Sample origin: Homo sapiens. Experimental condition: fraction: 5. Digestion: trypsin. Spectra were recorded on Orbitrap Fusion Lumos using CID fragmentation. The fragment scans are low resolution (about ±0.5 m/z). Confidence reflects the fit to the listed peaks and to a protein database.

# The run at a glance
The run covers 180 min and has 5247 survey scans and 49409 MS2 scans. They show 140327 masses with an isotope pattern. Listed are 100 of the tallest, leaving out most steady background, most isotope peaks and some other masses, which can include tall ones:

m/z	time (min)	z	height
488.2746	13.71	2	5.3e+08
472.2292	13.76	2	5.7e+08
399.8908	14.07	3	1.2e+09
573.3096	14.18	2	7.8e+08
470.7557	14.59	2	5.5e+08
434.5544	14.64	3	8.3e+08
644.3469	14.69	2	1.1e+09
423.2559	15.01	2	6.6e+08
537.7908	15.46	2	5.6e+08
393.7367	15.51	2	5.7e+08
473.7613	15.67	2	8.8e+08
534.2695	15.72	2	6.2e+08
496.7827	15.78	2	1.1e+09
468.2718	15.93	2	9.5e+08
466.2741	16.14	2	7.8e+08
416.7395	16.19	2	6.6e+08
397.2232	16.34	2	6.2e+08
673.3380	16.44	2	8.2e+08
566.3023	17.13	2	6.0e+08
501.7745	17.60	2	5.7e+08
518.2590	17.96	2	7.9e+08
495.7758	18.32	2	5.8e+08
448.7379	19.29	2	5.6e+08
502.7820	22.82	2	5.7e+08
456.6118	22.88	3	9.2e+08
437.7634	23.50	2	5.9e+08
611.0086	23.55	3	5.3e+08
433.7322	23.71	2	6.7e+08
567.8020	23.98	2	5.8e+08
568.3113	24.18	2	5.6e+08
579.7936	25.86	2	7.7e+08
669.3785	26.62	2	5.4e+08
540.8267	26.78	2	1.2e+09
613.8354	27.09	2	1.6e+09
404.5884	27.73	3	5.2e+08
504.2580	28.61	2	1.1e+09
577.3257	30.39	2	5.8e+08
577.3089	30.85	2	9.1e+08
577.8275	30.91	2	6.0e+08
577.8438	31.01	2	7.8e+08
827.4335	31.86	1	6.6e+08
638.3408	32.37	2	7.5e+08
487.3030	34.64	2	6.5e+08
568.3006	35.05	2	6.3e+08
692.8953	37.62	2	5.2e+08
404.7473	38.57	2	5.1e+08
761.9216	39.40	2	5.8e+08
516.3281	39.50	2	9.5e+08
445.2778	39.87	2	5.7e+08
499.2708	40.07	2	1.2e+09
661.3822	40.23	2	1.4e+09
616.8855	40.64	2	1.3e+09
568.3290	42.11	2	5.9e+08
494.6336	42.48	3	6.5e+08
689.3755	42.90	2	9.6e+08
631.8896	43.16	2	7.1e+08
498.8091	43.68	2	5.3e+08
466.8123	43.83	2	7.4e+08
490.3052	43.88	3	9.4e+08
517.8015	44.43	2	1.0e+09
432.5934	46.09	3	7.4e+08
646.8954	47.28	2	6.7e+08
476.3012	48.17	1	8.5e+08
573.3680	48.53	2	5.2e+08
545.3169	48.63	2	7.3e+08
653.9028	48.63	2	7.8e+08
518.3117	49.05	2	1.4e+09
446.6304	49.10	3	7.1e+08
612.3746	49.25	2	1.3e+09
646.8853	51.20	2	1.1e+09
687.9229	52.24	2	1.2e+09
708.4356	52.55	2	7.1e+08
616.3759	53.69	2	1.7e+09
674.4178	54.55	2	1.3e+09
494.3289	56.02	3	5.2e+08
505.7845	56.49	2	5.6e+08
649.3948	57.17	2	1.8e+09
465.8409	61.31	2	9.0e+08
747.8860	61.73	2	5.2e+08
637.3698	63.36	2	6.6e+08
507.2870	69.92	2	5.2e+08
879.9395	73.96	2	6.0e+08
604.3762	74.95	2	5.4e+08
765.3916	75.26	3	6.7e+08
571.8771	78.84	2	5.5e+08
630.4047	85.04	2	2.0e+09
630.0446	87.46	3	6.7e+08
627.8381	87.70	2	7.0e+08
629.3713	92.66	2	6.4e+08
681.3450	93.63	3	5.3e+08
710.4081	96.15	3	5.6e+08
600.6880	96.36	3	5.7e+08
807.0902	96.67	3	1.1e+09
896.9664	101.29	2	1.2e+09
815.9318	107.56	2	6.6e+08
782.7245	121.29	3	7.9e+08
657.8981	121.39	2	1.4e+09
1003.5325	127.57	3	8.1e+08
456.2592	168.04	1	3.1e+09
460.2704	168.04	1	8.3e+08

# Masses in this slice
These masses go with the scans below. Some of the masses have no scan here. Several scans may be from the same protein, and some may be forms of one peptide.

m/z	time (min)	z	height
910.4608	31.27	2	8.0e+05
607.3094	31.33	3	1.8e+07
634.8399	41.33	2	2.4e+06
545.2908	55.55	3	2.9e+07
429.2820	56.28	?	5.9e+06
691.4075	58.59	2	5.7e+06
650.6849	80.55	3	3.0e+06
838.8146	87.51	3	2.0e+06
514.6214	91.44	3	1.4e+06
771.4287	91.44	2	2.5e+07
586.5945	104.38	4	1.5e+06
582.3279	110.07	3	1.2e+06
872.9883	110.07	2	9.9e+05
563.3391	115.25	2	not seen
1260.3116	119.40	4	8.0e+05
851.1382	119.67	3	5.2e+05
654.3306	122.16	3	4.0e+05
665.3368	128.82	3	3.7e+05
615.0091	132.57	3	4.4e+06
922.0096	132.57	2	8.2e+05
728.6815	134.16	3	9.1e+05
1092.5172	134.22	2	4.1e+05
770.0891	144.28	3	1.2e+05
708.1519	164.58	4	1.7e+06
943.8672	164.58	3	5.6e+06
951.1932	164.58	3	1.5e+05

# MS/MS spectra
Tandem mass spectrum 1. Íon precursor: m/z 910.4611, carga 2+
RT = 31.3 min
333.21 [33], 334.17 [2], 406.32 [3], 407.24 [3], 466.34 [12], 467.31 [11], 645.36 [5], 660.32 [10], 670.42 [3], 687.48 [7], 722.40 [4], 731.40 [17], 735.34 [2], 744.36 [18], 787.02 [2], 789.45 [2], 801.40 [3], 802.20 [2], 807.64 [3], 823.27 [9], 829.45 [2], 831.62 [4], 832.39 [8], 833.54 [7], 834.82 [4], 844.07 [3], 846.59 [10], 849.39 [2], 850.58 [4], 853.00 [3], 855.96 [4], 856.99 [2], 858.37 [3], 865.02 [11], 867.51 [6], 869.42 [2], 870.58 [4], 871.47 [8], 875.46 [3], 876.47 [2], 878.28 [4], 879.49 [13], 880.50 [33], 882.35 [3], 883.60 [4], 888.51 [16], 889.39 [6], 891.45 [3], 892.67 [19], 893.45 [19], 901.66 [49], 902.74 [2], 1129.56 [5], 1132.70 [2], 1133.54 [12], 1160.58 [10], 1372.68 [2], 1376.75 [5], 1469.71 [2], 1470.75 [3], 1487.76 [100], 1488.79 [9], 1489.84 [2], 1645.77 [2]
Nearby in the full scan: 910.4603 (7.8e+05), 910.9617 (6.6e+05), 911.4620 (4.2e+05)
Candidates:
#1 [TMT6plex]-ETARPSC[Carbamidomethyl]EIVDGTR - 99%
Source protein: Golgi-specific brefeldin A-resistance guanine nucleotide exchange factor 1 (GBF1, Q92538)
Fragment ions: 1487.76 b11, 901.66 precursor-H2O^2, 333.21 y3, 744.36 b11^2, 731.40 y13^2, 466.34 y8-H2O^2, 1133.54 y10, 1160.58 b8, 660.32 y6, 1488.79 b11 isotope, 871.47 b6, 687.48 b4, 645.36 y11^2, 722.40 y13-H2O^2, 1470.75 b11-NH3, 670.42 b4-NH3, 1645.77 b13, 1372.68 b10, 789.45 y7, 1469.71 b11-H2O

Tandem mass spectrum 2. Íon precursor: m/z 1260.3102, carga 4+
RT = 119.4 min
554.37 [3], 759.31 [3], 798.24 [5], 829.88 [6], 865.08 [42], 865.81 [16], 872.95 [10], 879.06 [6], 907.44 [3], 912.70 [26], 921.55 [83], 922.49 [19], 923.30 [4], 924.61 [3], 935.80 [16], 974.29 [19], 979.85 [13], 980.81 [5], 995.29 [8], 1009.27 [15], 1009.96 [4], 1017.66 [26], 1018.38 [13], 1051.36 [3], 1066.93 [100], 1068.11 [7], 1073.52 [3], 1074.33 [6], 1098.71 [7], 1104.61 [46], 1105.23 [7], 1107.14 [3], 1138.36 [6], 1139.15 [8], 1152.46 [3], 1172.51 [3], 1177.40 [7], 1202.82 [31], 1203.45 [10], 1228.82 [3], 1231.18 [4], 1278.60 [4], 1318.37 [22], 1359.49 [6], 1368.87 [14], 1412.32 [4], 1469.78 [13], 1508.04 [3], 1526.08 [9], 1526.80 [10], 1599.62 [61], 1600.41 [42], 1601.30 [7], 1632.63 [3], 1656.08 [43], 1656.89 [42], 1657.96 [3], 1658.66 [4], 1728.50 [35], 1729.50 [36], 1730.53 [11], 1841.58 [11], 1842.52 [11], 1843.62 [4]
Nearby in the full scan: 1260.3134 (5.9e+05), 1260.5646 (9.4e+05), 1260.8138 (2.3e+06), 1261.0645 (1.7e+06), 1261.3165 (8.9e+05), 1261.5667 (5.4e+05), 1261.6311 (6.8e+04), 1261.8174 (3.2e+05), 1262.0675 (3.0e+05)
Candidates:
#1 [TMT6plex]-VPSISTETEEEEVK[TMT6plex]EEETETSDLFLPDDDDEDEDEYESR - 90%
Source protein: RNA-binding protein 27 (RBM27, Q9P2N5)
Fragment ions: 921.55 y15^2, 1599.62 b24^2, 1656.08 b25^2, 865.08 y14^2, 1729.50 y14 isotope, 1728.50 y14, 1202.82 b17^2 or y20^2, 1009.27 b14^2, 1842.52 y15 isotope, 1841.58 y15, 1526.08 b23^2, 1138.36 b16^2, 798.24 y6, 1051.36 y17^2, 1152.46 y19^2, 554.37 y4, 1073.52 b15^2

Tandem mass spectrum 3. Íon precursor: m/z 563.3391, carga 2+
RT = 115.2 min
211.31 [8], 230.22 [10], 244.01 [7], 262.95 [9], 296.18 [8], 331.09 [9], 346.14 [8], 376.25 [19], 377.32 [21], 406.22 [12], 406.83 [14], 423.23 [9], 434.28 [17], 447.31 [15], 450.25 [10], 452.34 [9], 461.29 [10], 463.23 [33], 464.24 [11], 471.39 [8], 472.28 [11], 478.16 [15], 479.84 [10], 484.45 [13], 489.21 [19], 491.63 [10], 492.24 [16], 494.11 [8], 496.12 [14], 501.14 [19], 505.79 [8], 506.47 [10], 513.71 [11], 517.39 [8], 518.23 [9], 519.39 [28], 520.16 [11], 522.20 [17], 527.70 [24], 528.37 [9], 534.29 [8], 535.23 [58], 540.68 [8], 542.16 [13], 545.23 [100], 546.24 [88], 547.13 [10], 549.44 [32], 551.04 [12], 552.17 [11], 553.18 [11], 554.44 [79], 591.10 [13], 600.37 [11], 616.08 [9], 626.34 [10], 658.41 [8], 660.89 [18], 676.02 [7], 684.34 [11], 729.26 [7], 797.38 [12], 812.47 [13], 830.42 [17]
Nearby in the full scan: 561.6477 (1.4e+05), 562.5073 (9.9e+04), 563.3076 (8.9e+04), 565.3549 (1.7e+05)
Candidates: unassigned

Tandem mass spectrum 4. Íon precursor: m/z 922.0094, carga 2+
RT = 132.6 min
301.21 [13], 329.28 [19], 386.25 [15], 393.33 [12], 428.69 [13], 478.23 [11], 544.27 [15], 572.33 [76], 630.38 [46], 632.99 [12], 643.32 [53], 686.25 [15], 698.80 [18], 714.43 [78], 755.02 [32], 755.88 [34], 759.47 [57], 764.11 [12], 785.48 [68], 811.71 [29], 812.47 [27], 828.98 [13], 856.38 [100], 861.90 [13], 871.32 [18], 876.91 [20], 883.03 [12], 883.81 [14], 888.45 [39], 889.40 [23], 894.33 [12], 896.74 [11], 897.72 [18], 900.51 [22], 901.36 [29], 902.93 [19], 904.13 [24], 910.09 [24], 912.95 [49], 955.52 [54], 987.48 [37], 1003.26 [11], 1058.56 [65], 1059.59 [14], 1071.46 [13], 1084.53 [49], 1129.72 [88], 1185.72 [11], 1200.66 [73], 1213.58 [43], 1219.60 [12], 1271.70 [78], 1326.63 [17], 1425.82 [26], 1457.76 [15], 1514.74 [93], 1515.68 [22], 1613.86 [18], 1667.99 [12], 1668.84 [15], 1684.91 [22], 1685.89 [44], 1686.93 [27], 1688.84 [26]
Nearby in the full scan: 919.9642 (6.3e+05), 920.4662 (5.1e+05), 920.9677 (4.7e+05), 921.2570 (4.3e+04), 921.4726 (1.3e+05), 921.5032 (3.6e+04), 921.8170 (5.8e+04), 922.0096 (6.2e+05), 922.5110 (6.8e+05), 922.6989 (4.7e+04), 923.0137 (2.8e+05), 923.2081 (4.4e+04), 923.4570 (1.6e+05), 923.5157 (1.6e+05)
Candidates:
#1 [TMT6plex]-VGGEAAAAVEELVSGVR - 99%
Source protein: CDKN2AIP N-terminal-like protein (CDKN2AIPNL, Q96HQ2)
Fragment ions: 856.38 b8, 1514.74 y16, 1129.72 y11, 714.43 b6, 1271.70 y13, 572.33 b4, 1200.66 y12, 785.48 b7, 1058.56 y10, 759.47 y7, 955.52 b9, 643.32 b5, 1084.53 b10, 912.95 precursor-H2O^2, 630.38 y6, 1213.58 b11, 888.45 y8, 987.48 y9, 1425.82 b13, 889.40 y8 isotope, 1515.68 y16 isotope, 329.28 b1, 1326.63 b12, 544.27 a4, 1457.76 y15, 386.25 b2, 1668.84 b16, 1059.59 y10 isotope, 301.21 a1

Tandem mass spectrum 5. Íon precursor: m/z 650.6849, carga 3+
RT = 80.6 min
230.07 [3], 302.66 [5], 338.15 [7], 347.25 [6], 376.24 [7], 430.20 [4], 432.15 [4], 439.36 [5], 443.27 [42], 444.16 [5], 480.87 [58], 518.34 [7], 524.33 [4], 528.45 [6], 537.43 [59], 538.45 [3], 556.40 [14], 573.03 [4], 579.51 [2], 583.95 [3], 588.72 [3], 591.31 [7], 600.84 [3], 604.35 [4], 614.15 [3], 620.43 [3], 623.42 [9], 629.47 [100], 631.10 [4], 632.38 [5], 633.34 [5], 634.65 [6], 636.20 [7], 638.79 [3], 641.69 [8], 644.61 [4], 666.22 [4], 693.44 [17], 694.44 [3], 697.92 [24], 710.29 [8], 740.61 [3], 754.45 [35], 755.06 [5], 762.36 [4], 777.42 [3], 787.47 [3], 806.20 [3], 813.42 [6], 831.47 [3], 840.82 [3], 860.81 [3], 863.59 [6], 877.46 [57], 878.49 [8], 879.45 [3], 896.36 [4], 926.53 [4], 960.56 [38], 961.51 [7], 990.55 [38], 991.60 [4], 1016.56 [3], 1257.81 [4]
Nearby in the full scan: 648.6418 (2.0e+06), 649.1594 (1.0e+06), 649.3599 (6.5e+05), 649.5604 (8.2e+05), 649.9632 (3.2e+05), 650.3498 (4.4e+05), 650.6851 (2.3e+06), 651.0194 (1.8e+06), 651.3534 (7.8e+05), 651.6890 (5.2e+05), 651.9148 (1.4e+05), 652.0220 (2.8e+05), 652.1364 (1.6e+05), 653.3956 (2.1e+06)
Candidates:
#1 [TMT6plex]-AVGM[Oxidation]ASDIPGLHLPGGGR - 99%
Source protein: Golgi-specific brefeldin A-resistance guanine nucleotide exchange factor 1 (GBF1, Q92538)
Fragment ions: 629.47 b11^2, 537.43 y11^2, 480.87 y10^2, 877.46 b7, 443.27 y5, 960.56 y10, 990.55 b8, 754.45 b13^2, 697.92 b12^2, 693.44 y7, 556.40 y6, 878.49 b7 isotope, 961.51 y10 isotope, 863.59 y9, 347.25 y7^2, 444.16 y5 isotope, 604.35 b4, 991.60 b8 isotope, 573.03 b10^2, 762.36 b6, 694.44 y7 isotope, 831.47 b15^2

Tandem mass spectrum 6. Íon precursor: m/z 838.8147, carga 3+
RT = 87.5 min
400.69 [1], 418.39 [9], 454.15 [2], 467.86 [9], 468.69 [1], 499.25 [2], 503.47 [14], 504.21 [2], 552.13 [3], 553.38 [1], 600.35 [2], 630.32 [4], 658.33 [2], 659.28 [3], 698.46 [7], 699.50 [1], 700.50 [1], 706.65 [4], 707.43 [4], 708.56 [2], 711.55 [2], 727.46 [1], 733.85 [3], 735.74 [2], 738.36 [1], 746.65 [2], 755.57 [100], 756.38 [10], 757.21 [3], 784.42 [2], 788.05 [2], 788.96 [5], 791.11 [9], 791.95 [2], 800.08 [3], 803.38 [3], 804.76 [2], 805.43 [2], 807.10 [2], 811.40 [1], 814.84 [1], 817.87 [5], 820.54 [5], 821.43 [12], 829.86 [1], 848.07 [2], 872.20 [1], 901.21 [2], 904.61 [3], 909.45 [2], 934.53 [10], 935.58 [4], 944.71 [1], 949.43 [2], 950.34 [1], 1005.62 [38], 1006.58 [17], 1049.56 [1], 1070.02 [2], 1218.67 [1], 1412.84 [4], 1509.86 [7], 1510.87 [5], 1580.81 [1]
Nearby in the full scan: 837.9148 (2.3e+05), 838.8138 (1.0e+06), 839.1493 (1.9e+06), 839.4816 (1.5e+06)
Candidates:
#1 [TMT6plex]-AVVAQHVAPPPGIVEIDSEK[TMT6plex] - 99%
Source protein: AT-rich interactive domain-containing protein 2 (ARID2, Q68CP9)
Fragment ions: 755.57 y12^2, 1005.62 b8 or b18^2, 503.47 b8^2, 934.53 b7, 418.39 b6^2, 791.11 y13^2, 467.86 b7^2, 1509.86 y12, 698.46 b5, 820.54 y5, 1510.87 y12 isotope, 935.58 b7 isotope, 707.43 y4, 1412.84 y11, 904.61 b16^2, 803.38 y5-NH3, 552.13 b9^2, 733.85 b13^2, 499.25 b3, 708.56 y4 isotope, 699.50 b5 isotope

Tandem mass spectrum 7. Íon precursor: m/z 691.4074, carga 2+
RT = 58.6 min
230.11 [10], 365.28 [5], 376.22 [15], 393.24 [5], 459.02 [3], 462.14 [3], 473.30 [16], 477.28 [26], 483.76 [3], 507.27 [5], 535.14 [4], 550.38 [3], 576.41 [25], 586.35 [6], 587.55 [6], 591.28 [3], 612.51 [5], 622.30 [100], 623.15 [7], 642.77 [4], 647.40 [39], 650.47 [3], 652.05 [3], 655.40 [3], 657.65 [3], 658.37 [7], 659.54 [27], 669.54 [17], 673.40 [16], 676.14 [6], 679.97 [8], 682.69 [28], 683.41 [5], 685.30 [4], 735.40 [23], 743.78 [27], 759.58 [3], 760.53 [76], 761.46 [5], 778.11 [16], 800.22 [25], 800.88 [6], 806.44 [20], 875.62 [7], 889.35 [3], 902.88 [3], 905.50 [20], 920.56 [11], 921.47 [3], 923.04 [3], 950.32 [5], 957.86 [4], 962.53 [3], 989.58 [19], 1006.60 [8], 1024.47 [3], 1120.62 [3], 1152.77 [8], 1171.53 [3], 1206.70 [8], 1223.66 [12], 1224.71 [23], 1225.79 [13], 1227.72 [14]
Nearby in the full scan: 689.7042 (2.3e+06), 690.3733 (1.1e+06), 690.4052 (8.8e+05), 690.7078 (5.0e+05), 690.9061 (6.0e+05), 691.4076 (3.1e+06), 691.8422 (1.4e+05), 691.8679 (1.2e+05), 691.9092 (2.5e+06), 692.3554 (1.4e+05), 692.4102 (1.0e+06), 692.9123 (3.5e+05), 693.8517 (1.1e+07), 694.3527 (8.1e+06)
Candidates:
#1 [TMT6plex]-YNDIAVTK[TMT6plex] - 99%
Source protein: Ubiquitin carboxyl-terminal hydrolase 25 (USP25, Q9UHP3)
Fragment ions: 622.30 b3, 760.53 y5, 647.40 y4, 682.69 precursor-H2O^2, 477.28 y2, 576.41 y3, 735.40 b4, 905.50 b6, 806.44 b5, 989.58 y7, 376.22 y1, 1006.60 b7, 875.62 y6, 623.15 b3 isotope, 761.46 y5 isotope, 507.27 b2, 365.28 a1, 393.24 b1

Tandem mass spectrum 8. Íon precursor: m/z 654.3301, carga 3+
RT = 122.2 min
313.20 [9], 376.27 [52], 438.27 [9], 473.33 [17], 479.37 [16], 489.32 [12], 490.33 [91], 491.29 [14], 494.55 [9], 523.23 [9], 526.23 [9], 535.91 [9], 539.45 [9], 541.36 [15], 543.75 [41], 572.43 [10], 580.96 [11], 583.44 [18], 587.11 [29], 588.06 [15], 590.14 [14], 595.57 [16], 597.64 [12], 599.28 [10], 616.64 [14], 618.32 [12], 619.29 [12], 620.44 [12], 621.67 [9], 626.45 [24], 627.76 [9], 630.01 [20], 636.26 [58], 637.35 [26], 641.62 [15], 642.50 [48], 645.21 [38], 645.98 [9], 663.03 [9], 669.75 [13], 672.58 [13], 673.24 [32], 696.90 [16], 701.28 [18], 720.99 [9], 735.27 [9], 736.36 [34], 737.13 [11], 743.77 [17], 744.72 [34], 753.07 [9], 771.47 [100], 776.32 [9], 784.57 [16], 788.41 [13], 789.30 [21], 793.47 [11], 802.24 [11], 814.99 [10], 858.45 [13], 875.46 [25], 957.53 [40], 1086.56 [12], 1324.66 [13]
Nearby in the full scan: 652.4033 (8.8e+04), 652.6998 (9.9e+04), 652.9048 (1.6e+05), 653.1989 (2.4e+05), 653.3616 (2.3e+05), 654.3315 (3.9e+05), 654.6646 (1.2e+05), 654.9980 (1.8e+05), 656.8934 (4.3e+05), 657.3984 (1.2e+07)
Candidates:
#1 [TMT6plex]-LDALEWESC[Trioxidation]FNK[TMT6plex] - 90%
Source protein: Golgi-specific brefeldin A-resistance guanine nucleotide exchange factor 1 (GBF1, Q92538)
Fragment ions: 771.47 b5, 490.33 y2, 376.27 y1, 642.50 b4, 543.75 b7^2, 957.53 b6, 736.36 b10^2, 637.35 y3, 875.46 y5, 473.33 y2-NH3, 479.37 b6^2, 784.57 b11-H2O^2, 491.29 y2 isotope, 1324.66 b9, 788.41 y4, 1086.56 b7, 793.47 b11^2, 438.27 y5^2, 663.03 b9^2

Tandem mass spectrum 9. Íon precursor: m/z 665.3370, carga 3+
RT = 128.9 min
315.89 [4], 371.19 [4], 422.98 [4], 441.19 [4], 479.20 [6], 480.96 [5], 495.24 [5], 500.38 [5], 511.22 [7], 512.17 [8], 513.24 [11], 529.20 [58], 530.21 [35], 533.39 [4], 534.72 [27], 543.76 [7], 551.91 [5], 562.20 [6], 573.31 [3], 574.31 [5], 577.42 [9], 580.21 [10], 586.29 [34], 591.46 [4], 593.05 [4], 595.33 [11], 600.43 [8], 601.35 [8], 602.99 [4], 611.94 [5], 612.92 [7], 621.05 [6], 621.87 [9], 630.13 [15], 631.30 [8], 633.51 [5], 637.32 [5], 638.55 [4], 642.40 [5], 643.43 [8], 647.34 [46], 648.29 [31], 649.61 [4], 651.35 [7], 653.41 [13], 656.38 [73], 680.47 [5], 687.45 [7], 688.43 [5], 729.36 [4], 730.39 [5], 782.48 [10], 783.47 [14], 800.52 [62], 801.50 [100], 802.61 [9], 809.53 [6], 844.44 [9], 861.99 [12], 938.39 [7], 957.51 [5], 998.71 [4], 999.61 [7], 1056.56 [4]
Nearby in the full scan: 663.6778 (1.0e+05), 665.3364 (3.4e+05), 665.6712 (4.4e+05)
Candidates:
#1 [TMT6plex]-NQWGEIVEEFNFPR - 90%
Source protein: AT-rich interactive domain-containing protein 2 (ARID2, Q68CP9)
Fragment ions: 529.20 b7^2, 861.99 b12^2, 844.44 b5, 938.39 y7, 809.53 y6, 957.51 b6, 680.47 y5, 533.39 y4, 1056.56 b7

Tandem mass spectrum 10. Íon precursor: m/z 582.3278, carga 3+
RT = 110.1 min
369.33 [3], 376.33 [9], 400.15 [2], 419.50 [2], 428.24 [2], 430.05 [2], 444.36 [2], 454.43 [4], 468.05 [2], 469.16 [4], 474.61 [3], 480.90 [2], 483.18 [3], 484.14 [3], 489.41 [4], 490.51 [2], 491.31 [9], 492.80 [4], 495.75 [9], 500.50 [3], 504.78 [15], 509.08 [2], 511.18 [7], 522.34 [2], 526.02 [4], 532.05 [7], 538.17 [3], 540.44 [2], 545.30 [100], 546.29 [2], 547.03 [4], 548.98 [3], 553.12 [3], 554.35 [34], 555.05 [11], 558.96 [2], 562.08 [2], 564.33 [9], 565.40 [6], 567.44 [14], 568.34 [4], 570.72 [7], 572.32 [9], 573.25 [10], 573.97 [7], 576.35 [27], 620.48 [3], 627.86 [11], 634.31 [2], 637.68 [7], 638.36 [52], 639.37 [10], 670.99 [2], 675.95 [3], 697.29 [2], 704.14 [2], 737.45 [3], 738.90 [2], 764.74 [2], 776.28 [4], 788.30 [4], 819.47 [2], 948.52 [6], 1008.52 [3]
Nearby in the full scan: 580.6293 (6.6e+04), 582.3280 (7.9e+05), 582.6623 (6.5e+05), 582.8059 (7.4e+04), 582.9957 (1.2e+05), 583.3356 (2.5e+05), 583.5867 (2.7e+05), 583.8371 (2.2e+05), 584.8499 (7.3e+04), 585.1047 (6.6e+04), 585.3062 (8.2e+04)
Candidates:
#1 [TMT6plex]-TFVAQMTVFDK[TMT6plex] - 99%
Source protein: Polycomb protein SUZ12 (SUZ12, Q15022)
Fragment ions: 545.30 b8-H2O^2, 638.36 y3, 554.35 b8^2, 504.78 b7^2, 627.86 b9^2, 639.37 y3 isotope, 376.33 y1, 491.31 y2, 495.75 b7-H2O^2, 737.45 y4, 1008.52 b7

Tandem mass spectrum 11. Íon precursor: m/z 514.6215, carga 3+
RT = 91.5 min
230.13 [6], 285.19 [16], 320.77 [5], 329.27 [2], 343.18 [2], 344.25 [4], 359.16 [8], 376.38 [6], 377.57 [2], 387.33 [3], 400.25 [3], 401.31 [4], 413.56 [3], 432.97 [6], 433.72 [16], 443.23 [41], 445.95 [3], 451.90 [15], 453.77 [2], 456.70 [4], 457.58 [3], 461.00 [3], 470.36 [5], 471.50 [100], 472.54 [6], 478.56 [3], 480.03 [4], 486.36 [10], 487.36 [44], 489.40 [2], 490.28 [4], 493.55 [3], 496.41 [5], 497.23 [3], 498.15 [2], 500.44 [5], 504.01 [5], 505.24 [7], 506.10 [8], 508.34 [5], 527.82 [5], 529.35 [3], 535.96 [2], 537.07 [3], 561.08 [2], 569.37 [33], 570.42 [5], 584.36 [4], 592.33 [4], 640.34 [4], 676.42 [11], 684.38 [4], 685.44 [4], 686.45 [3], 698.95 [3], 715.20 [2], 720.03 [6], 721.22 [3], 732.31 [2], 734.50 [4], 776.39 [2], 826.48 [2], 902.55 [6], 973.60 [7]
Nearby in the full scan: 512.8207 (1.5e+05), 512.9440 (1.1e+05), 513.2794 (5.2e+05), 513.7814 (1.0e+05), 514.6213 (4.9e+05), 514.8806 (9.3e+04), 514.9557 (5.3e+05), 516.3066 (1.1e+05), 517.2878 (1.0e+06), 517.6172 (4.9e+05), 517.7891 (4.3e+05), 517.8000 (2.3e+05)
Candidates:
#1 [TMT6plex]-LFDAPEAPLPSR - 99%
Source protein: Serine/threonine-protein kinase mTOR (MTOR, P42345)
Fragment ions: 487.36 b7^2, 443.23 b6-H2O^2 or b6-NH3^2, 569.37 y5, 433.72 y8^2, 285.19 y5^2, 451.90 b6^2, 676.42 b4, 359.16 y3, 973.60 b7, 902.55 b6, 320.77 y6^2, 570.42 y5 isotope, 640.34 y6, 490.28 b2

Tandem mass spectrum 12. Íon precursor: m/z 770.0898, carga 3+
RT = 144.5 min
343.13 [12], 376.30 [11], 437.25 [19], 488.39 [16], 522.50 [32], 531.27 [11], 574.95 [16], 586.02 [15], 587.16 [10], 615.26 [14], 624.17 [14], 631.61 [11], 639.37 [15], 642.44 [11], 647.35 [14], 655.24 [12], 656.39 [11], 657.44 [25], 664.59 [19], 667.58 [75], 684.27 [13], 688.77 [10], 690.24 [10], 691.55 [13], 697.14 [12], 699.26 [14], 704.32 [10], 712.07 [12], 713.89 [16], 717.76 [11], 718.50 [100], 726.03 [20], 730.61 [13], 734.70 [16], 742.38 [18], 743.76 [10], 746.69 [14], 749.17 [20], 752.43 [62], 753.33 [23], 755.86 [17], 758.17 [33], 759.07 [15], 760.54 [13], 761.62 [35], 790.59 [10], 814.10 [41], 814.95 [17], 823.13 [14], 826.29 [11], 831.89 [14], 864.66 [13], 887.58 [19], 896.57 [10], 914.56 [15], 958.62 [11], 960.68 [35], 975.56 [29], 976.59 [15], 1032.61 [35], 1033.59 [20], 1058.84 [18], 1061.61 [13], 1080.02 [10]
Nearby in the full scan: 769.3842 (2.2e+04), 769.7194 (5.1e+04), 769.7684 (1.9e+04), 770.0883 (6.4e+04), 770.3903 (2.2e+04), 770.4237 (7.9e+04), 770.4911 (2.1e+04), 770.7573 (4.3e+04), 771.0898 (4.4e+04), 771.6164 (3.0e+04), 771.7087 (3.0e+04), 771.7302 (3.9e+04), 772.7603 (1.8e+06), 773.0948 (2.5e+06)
Candidates:
#1 [TMT6plex]-LPPFETFSQGPTLQFTLR - 90%
Source protein: Polycomb protein SUZ12 (SUZ12, Q15022)
Fragment ions: 667.58 b10^2, 814.10 b13-H2O^2, 1032.61 y9, 960.68 b15^2, 975.56 y8, 1033.59 y9 isotope, 664.59 y5, 976.59 y8 isotope, 914.56 b6, 647.35 y5-NH3, 823.13 b13^2, 1061.61 b7, 343.13 b1, 896.57 b6-H2O

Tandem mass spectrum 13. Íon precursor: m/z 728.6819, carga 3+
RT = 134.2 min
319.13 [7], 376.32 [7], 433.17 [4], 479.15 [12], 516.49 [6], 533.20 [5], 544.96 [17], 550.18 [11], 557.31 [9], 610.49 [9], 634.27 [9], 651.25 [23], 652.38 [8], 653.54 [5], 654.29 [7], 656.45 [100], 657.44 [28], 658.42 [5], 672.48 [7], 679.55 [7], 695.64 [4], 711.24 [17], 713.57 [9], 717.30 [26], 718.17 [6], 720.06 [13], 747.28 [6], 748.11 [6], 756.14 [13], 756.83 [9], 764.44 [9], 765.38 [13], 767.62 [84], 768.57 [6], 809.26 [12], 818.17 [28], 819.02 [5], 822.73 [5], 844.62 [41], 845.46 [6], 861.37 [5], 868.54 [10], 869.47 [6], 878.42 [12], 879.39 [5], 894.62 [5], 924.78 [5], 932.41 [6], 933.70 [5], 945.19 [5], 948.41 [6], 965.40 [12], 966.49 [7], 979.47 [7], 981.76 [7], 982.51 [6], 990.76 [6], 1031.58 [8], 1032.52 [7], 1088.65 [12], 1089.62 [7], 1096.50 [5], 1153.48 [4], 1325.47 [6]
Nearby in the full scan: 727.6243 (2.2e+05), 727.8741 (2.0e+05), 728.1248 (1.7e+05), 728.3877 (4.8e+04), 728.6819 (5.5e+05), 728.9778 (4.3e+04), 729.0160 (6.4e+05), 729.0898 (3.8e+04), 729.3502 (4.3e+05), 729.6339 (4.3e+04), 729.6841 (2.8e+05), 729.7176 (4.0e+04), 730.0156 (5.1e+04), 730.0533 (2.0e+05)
Candidates:
#1 [TMT6plex]-DVLVPDYGMSNLTAC[Carbamidomethyl]NW - 99%
Source protein: Deubiquitinating protein VCPIP1 (VCPIP1, Q96JH7)
Fragment ions: 656.45 b4, 767.62 b12^2, 844.62 b14-H2O^2, 657.44 b4 isotope, 818.17 b13^2, 651.25 y5, 711.24 b11^2, 544.96 b8^2, 965.40 y8, 878.42 y7, 479.15 y3, 1088.65 b8, 550.18 y4, 868.54 b6, 764.44 y6, 610.49 b9^2, 634.27 y5-NH3, 557.31 b3, 652.38 y5 isotope, 1031.58 b7, 1089.62 b8 isotope, 319.13 y2, 966.49 y8 isotope, 747.28 y6-NH3, 948.41 y8-NH3, 869.47 b6 isotope, 879.39 y7 isotope, 533.20 y4-NH3, 933.70 b15^2, 1096.50 y9, 861.37 y7-NH3, 1153.48 y10

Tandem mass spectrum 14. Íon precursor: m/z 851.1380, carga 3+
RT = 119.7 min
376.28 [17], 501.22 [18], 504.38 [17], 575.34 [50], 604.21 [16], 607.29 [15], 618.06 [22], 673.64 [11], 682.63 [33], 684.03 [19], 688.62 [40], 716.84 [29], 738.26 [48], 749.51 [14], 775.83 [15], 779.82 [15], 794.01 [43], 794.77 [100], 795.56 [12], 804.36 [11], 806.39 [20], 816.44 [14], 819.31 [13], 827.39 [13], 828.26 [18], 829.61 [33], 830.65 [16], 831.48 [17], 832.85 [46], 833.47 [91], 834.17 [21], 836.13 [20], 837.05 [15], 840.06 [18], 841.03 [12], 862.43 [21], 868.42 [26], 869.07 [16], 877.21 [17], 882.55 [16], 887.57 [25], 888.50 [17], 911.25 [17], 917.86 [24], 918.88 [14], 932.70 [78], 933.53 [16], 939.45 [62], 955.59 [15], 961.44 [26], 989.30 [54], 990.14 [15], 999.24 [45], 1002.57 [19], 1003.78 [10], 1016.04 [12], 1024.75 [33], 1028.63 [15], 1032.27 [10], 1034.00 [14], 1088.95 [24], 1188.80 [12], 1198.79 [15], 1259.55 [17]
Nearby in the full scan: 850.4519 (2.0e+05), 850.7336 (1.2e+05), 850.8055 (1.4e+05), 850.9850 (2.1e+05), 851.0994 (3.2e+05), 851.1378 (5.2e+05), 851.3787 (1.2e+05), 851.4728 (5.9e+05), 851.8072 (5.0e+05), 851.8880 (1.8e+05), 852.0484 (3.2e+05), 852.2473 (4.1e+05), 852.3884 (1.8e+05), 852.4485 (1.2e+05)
Candidates:
#1 [TMT6plex]-FEK[TMT6plex]ELEEWDAQLAQK[TMT6plex] - 99%
Source protein: Ubiquitin carboxyl-terminal hydrolase 25 (USP25, Q9UHP3)
Fragment ions: 932.70 b11^2, 989.30 b12^2, 575.34 y3, 832.85 b9^2, 688.62 y4, 682.63 b7^2, 1024.75 b13^2, 868.42 b10^2, 887.57 y6, 618.06 b6^2, 1002.57 y7, 376.28 y1, 504.38 y2, 888.50 y6 isotope, 775.83 b8^2, 816.44 y5, 1188.80 y8

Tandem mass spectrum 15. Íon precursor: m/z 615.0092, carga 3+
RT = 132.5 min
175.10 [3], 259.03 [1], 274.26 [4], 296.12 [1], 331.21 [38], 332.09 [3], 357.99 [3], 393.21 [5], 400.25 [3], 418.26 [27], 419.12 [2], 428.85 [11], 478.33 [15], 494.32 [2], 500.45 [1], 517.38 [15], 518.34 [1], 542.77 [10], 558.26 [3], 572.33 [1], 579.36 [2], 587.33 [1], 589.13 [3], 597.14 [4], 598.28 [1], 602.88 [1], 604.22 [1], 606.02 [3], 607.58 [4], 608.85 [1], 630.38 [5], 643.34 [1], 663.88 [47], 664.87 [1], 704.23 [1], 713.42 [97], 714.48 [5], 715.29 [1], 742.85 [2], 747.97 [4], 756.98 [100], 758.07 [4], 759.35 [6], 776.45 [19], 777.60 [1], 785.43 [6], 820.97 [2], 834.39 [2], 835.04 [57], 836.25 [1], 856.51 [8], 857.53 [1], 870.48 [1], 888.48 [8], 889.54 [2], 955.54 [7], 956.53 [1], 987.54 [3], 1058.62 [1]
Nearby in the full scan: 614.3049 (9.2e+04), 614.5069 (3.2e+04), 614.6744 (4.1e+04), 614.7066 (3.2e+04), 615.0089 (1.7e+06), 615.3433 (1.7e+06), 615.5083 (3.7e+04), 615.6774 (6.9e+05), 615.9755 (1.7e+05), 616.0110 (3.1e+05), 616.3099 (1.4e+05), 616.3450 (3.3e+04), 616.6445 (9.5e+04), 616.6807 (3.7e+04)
Same neutral mass as scan 4, at another charge and at about the same time. Shared peaks include scan 4's b7, b8, b9, y6, y7, y8, y9 and y10.
Candidates:
#1 [TMT6plex]-VGGEAAAAVEELVSGVR - 99%
Source protein: CDKN2AIP N-terminal-like protein (CDKN2AIPNL, Q96HQ2)
Fragment ions: 756.98 b14^2, 713.42 b13^2, 835.04 b16^2, 663.88 b12^2, 331.21 y3, 418.26 y4, 776.45 b15-H2O^2, 478.33 b9^2, 517.38 y5, 428.85 b8^2, 542.77 b10^2, 888.48 y8, 856.51 b8, 955.54 b9, 759.35 y7, 785.43 b7, 393.21 b7^2, 630.38 y6, 747.97 b14-H2O^2, 607.58 b11^2, 274.26 y2, 400.25 y4-H2O, 175.10 y1, 987.54 y9, 419.12 y4 isotope, 889.54 y8 isotope, 518.34 y5 isotope, 1058.62 y10, 956.53 b9 isotope, 857.53 b8 isotope

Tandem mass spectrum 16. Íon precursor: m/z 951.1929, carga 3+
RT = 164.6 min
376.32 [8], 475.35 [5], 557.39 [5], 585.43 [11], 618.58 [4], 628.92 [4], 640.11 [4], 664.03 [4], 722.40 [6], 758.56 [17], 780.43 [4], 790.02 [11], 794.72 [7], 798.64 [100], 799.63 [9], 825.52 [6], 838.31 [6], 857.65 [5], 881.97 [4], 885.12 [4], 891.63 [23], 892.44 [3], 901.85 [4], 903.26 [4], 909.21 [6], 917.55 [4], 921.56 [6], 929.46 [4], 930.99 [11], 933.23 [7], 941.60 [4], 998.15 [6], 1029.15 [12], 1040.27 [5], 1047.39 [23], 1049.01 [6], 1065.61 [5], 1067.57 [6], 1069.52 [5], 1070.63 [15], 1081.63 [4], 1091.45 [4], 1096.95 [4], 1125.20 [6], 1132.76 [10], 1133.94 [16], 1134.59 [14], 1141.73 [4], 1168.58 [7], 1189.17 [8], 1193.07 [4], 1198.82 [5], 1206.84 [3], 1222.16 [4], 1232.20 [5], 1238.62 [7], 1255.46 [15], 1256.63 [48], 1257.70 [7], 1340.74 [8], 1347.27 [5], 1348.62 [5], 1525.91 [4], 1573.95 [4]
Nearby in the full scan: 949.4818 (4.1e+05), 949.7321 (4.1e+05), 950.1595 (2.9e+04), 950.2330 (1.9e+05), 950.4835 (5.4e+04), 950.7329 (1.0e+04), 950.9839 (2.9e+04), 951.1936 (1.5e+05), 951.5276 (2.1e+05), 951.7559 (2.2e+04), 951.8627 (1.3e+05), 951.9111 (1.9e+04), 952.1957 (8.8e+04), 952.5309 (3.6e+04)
Candidates: unidentified

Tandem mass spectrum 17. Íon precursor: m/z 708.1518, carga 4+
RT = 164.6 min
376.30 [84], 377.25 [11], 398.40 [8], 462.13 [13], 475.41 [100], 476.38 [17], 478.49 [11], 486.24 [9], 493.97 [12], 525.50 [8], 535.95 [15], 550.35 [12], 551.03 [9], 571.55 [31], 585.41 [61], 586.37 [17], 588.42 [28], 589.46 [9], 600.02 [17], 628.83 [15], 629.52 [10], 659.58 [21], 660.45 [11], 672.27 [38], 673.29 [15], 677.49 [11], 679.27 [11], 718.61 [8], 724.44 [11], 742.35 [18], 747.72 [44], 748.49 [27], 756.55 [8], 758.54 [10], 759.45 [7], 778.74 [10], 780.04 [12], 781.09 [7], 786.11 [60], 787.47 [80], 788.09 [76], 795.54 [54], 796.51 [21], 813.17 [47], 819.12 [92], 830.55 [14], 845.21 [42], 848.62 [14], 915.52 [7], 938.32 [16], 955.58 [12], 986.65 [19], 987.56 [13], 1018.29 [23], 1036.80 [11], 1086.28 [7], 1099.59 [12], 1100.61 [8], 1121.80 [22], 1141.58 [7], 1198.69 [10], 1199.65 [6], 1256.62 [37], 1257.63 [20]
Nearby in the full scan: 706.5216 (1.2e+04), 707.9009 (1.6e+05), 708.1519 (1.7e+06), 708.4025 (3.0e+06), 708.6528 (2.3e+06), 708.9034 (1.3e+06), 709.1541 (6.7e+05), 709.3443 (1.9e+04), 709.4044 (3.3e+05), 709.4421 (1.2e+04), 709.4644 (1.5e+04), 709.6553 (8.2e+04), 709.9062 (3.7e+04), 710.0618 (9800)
Candidates:
#1 [TMT6plex]-LLEPIC[Carbamidomethyl]DADPSALANYVVALVK[TMT6plex] - 90%
Source protein: RNA-binding protein 27 (RBM27, Q9P2N5)
Fragment ions: 475.41 y2, 376.30 y1, 787.47 y13^2, 585.41 b3, 795.54 b5, 813.17 b13^2, 845.21 y14^2, 1256.62 b9, 588.42 y3, 1018.29 y17^2, 1121.80 b19^2, 796.51 b5 isotope, 659.58 y4, 1257.63 b9 isotope, 476.38 y2 isotope, 586.37 b3 isotope, 938.32 y16^2, 848.62 b14^2, 955.58 b6, 660.45 y4 isotope, 377.25 y1 isotope, 1036.80 b17^2, 758.54 y5, 589.46 y3 isotope, 756.55 b12^2, 398.40 b5^2, 1086.28 b18^2, 1141.58 b8

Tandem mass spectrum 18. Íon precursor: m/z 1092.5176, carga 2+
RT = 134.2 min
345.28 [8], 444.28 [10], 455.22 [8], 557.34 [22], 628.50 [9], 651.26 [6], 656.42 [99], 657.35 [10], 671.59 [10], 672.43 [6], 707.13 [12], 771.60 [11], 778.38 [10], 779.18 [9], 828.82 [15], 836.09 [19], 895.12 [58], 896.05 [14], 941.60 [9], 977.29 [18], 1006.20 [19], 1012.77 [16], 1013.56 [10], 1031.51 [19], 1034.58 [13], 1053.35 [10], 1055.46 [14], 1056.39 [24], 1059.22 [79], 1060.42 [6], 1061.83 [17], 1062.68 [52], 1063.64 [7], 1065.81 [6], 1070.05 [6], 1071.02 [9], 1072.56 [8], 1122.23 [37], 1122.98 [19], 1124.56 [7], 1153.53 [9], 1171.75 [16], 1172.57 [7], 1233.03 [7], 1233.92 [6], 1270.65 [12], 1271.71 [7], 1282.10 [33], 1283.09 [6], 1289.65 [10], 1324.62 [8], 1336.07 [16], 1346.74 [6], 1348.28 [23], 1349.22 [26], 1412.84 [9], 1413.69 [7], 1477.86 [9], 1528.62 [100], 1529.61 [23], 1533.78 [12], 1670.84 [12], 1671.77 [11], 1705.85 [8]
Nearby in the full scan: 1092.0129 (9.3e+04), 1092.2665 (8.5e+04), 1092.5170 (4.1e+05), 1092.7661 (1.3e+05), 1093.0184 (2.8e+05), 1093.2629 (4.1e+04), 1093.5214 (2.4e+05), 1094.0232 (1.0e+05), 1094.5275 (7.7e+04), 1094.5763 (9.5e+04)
Same neutral mass as scan 13, at another charge and at about the same time. Shared peaks include that scan's b3, b4, b7, y5 and y10.
Candidates:
#1 [TMT6plex]-DVLVPDYGMSNLTAC[Carbamidomethyl]NW - 75%
#2 other - 25%
Source protein: Deubiquitinating protein VCPIP1 (VCPIP1, Q96JH7), if the peptide is right
Fragment ions: 1528.62 y13, 656.42 b4, 1529.61 y13 isotope, 557.34 b3, 1031.51 b7, 1533.78 b12, 657.35 b4 isotope, 444.28 b2, 628.50 a4, 1153.53 y10, 1705.85 b14, 345.28 b1, 651.26 y5

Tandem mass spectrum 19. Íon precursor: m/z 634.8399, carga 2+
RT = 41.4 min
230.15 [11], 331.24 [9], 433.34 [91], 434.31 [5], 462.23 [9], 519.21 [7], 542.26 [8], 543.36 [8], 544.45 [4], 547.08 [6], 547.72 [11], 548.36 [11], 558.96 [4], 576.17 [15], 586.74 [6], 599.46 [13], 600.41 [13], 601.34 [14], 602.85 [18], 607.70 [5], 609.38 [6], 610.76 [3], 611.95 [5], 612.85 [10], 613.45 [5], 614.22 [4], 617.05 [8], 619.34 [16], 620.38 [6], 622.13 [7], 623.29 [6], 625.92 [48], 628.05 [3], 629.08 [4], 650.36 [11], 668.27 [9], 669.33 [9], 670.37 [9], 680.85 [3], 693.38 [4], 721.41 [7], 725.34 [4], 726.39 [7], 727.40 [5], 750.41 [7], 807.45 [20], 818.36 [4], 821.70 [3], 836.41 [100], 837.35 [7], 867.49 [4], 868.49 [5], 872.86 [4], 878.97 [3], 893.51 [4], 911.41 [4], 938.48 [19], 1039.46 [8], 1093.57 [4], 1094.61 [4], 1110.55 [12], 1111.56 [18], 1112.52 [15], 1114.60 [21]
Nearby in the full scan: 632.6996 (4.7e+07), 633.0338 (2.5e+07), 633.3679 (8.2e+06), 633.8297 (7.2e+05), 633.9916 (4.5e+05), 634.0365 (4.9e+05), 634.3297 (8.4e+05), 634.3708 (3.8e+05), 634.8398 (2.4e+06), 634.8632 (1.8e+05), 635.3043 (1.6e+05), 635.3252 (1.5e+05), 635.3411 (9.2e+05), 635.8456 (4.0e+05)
Candidates:
#1 [TMT6plex]-TMGMADGK[TMT6plex] - 99%
Source protein: Deubiquitinating protein VCPIP1 (VCPIP1, Q96JH7)
Fragment ions: 836.41 b6, 433.34 y2, 625.92 precursor-H2O^2, 807.45 y6, 938.48 y7, 619.34 y4, 601.34 y4-H2O, 650.36 b4, 548.36 y3, 462.23 b2, 331.24 b1, 519.21 b3, 750.41 y5, 721.41 b5, 837.35 b6 isotope, 620.38 y4 isotope, 693.38 a5, 818.36 b6-H2O, 893.51 b7

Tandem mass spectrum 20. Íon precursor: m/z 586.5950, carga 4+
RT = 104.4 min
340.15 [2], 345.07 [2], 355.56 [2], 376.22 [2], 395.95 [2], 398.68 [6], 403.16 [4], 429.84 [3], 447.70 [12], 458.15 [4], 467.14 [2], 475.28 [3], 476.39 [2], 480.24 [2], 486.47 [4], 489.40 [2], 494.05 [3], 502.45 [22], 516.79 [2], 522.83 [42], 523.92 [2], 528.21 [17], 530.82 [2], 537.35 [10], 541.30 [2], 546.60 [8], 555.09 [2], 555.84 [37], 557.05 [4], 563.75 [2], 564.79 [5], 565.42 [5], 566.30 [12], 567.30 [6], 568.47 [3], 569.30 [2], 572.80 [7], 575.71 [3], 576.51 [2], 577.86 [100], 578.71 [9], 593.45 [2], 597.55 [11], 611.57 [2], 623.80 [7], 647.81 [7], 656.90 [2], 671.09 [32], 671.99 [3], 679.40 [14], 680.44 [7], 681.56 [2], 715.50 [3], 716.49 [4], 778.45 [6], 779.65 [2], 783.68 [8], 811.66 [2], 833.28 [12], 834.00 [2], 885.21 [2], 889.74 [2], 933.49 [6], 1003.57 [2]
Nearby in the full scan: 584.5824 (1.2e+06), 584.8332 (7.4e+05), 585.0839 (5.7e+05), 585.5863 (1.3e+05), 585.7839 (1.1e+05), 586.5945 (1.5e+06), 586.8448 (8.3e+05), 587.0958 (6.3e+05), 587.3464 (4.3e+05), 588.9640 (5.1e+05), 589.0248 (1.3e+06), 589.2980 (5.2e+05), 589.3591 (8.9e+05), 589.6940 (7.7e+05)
Candidates:
#1 [TMT6plex]-IHNK[TMT6plex]LEFPQVLYLDR - 99%
Source protein: Ubiquitin carboxyl-terminal hydrolase 25 (USP25, Q9UHP3)
Fragment ions: 522.83 b9^3, 555.84 b10^3, 671.09 b7^2, 502.45 y8^2, 679.40 y5, 566.30 y4, 833.28 b10^2, 447.70 b7^3, 597.55 b6^2, 783.68 b9^2, 680.44 y5 isotope, 567.30 y4 isotope, 778.45 y6, 403.16 y3, 480.24 b2, 889.74 b11^2, 779.65 y6 isotope

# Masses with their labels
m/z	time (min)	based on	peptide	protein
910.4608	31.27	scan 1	[TMT6plex]-ETARPSC[Carbamidomethyl]EIVDGTR	GBF1
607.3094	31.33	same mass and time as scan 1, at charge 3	[TMT6plex]-ETARPSC[Carbamidomethyl]EIVDGTR	GBF1
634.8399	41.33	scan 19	[TMT6plex]-TMGMADGK[TMT6plex]	VCPIP1
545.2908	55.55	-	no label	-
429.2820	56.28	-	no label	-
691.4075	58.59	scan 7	[TMT6plex]-YNDIAVTK[TMT6plex]	USP25
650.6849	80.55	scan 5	[TMT6plex]-AVGM[Oxidation]ASDIPGLHLPGGGR	GBF1
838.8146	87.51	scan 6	[TMT6plex]-AVVAQHVAPPPGIVEIDSEK[TMT6plex]	ARID2
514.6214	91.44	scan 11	[TMT6plex]-LFDAPEAPLPSR	MTOR
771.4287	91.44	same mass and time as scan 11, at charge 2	[TMT6plex]-LFDAPEAPLPSR	MTOR
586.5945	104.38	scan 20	[TMT6plex]-IHNK[TMT6plex]LEFPQVLYLDR	USP25
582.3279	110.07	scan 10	[TMT6plex]-TFVAQMTVFDK[TMT6plex]	SUZ12
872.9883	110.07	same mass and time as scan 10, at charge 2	[TMT6plex]-TFVAQMTVFDK[TMT6plex]	SUZ12
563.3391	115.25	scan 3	no label	-
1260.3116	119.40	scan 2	[TMT6plex]-VPSISTETEEEEVK[TMT6plex]EEETETSDLFLPDDDDEDEDEYESR	RBM27
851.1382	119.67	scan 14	[TMT6plex]-FEK[TMT6plex]ELEEWDAQLAQK[TMT6plex]	USP25
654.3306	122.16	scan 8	[TMT6plex]-LDALEWESC[Trioxidation]FNK[TMT6plex]	GBF1
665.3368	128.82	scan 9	[TMT6plex]-NQWGEIVEEFNFPR	ARID2
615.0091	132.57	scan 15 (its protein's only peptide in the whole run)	[TMT6plex]-VGGEAAAAVEELVSGVR	CDKN2AIPNL (rests on one peptide)
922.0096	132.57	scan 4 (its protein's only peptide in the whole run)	[TMT6plex]-VGGEAAAAVEELVSGVR	CDKN2AIPNL (rests on one peptide)
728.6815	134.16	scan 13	[TMT6plex]-DVLVPDYGMSNLTAC[Carbamidomethyl]NW	VCPIP1
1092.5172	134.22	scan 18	[TMT6plex]-DVLVPDYGMSNLTAC[Carbamidomethyl]NW (uncertain)	VCPIP1, if the peptide is right
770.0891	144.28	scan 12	[TMT6plex]-LPPFETFSQGPTLQFTLR	SUZ12
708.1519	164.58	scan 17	[TMT6plex]-LLEPIC[Carbamidomethyl]DADPSALANYVVALVK[TMT6plex]	RBM27
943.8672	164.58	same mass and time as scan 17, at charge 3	[TMT6plex]-LLEPIC[Carbamidomethyl]DADPSALANYVVALVK[TMT6plex]	RBM27
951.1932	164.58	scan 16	no label	-

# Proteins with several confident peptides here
- Scans 1, 5 and 8: 3 peptides of Golgi-specific brefeldin A-resistance guanine nucleotide exchange factor 1 (GBF1, Q92538). These scans cover residues 608-621, 635-652 and 1581-1592 of its 1860 residues.
- Scans 2 and 17: 2 peptides of RNA-binding protein 27 (RBM27, Q9P2N5). These scans cover residues 16-37 and 1018-1056 of its 1060 residues.
- Scans 6 and 9: 2 peptides of AT-rich interactive domain-containing protein 2 (ARID2, Q68CP9). These scans cover residues 67-80 and 503-522 of its 1835 residues.
- Scans 7, 14 and 20: 3 peptides of Ubiquitin carboxyl-terminal hydrolase 25 (USP25, Q9UHP3). These scans cover residues 389-403, 623-630 and 696-710 of its 1055 residues.
- Scans 10 and 12: 2 peptides of Polycomb protein SUZ12 (SUZ12, Q15022). These scans cover residues 294-304 and 343-360 of its 739 residues.
- Scans 13 and 19: 2 peptides of Deubiquitinating protein VCPIP1 (VCPIP1, Q96JH7). These scans cover residues 524-540 and 931-938 of its 1222 residues. Scan 18 may belong here too.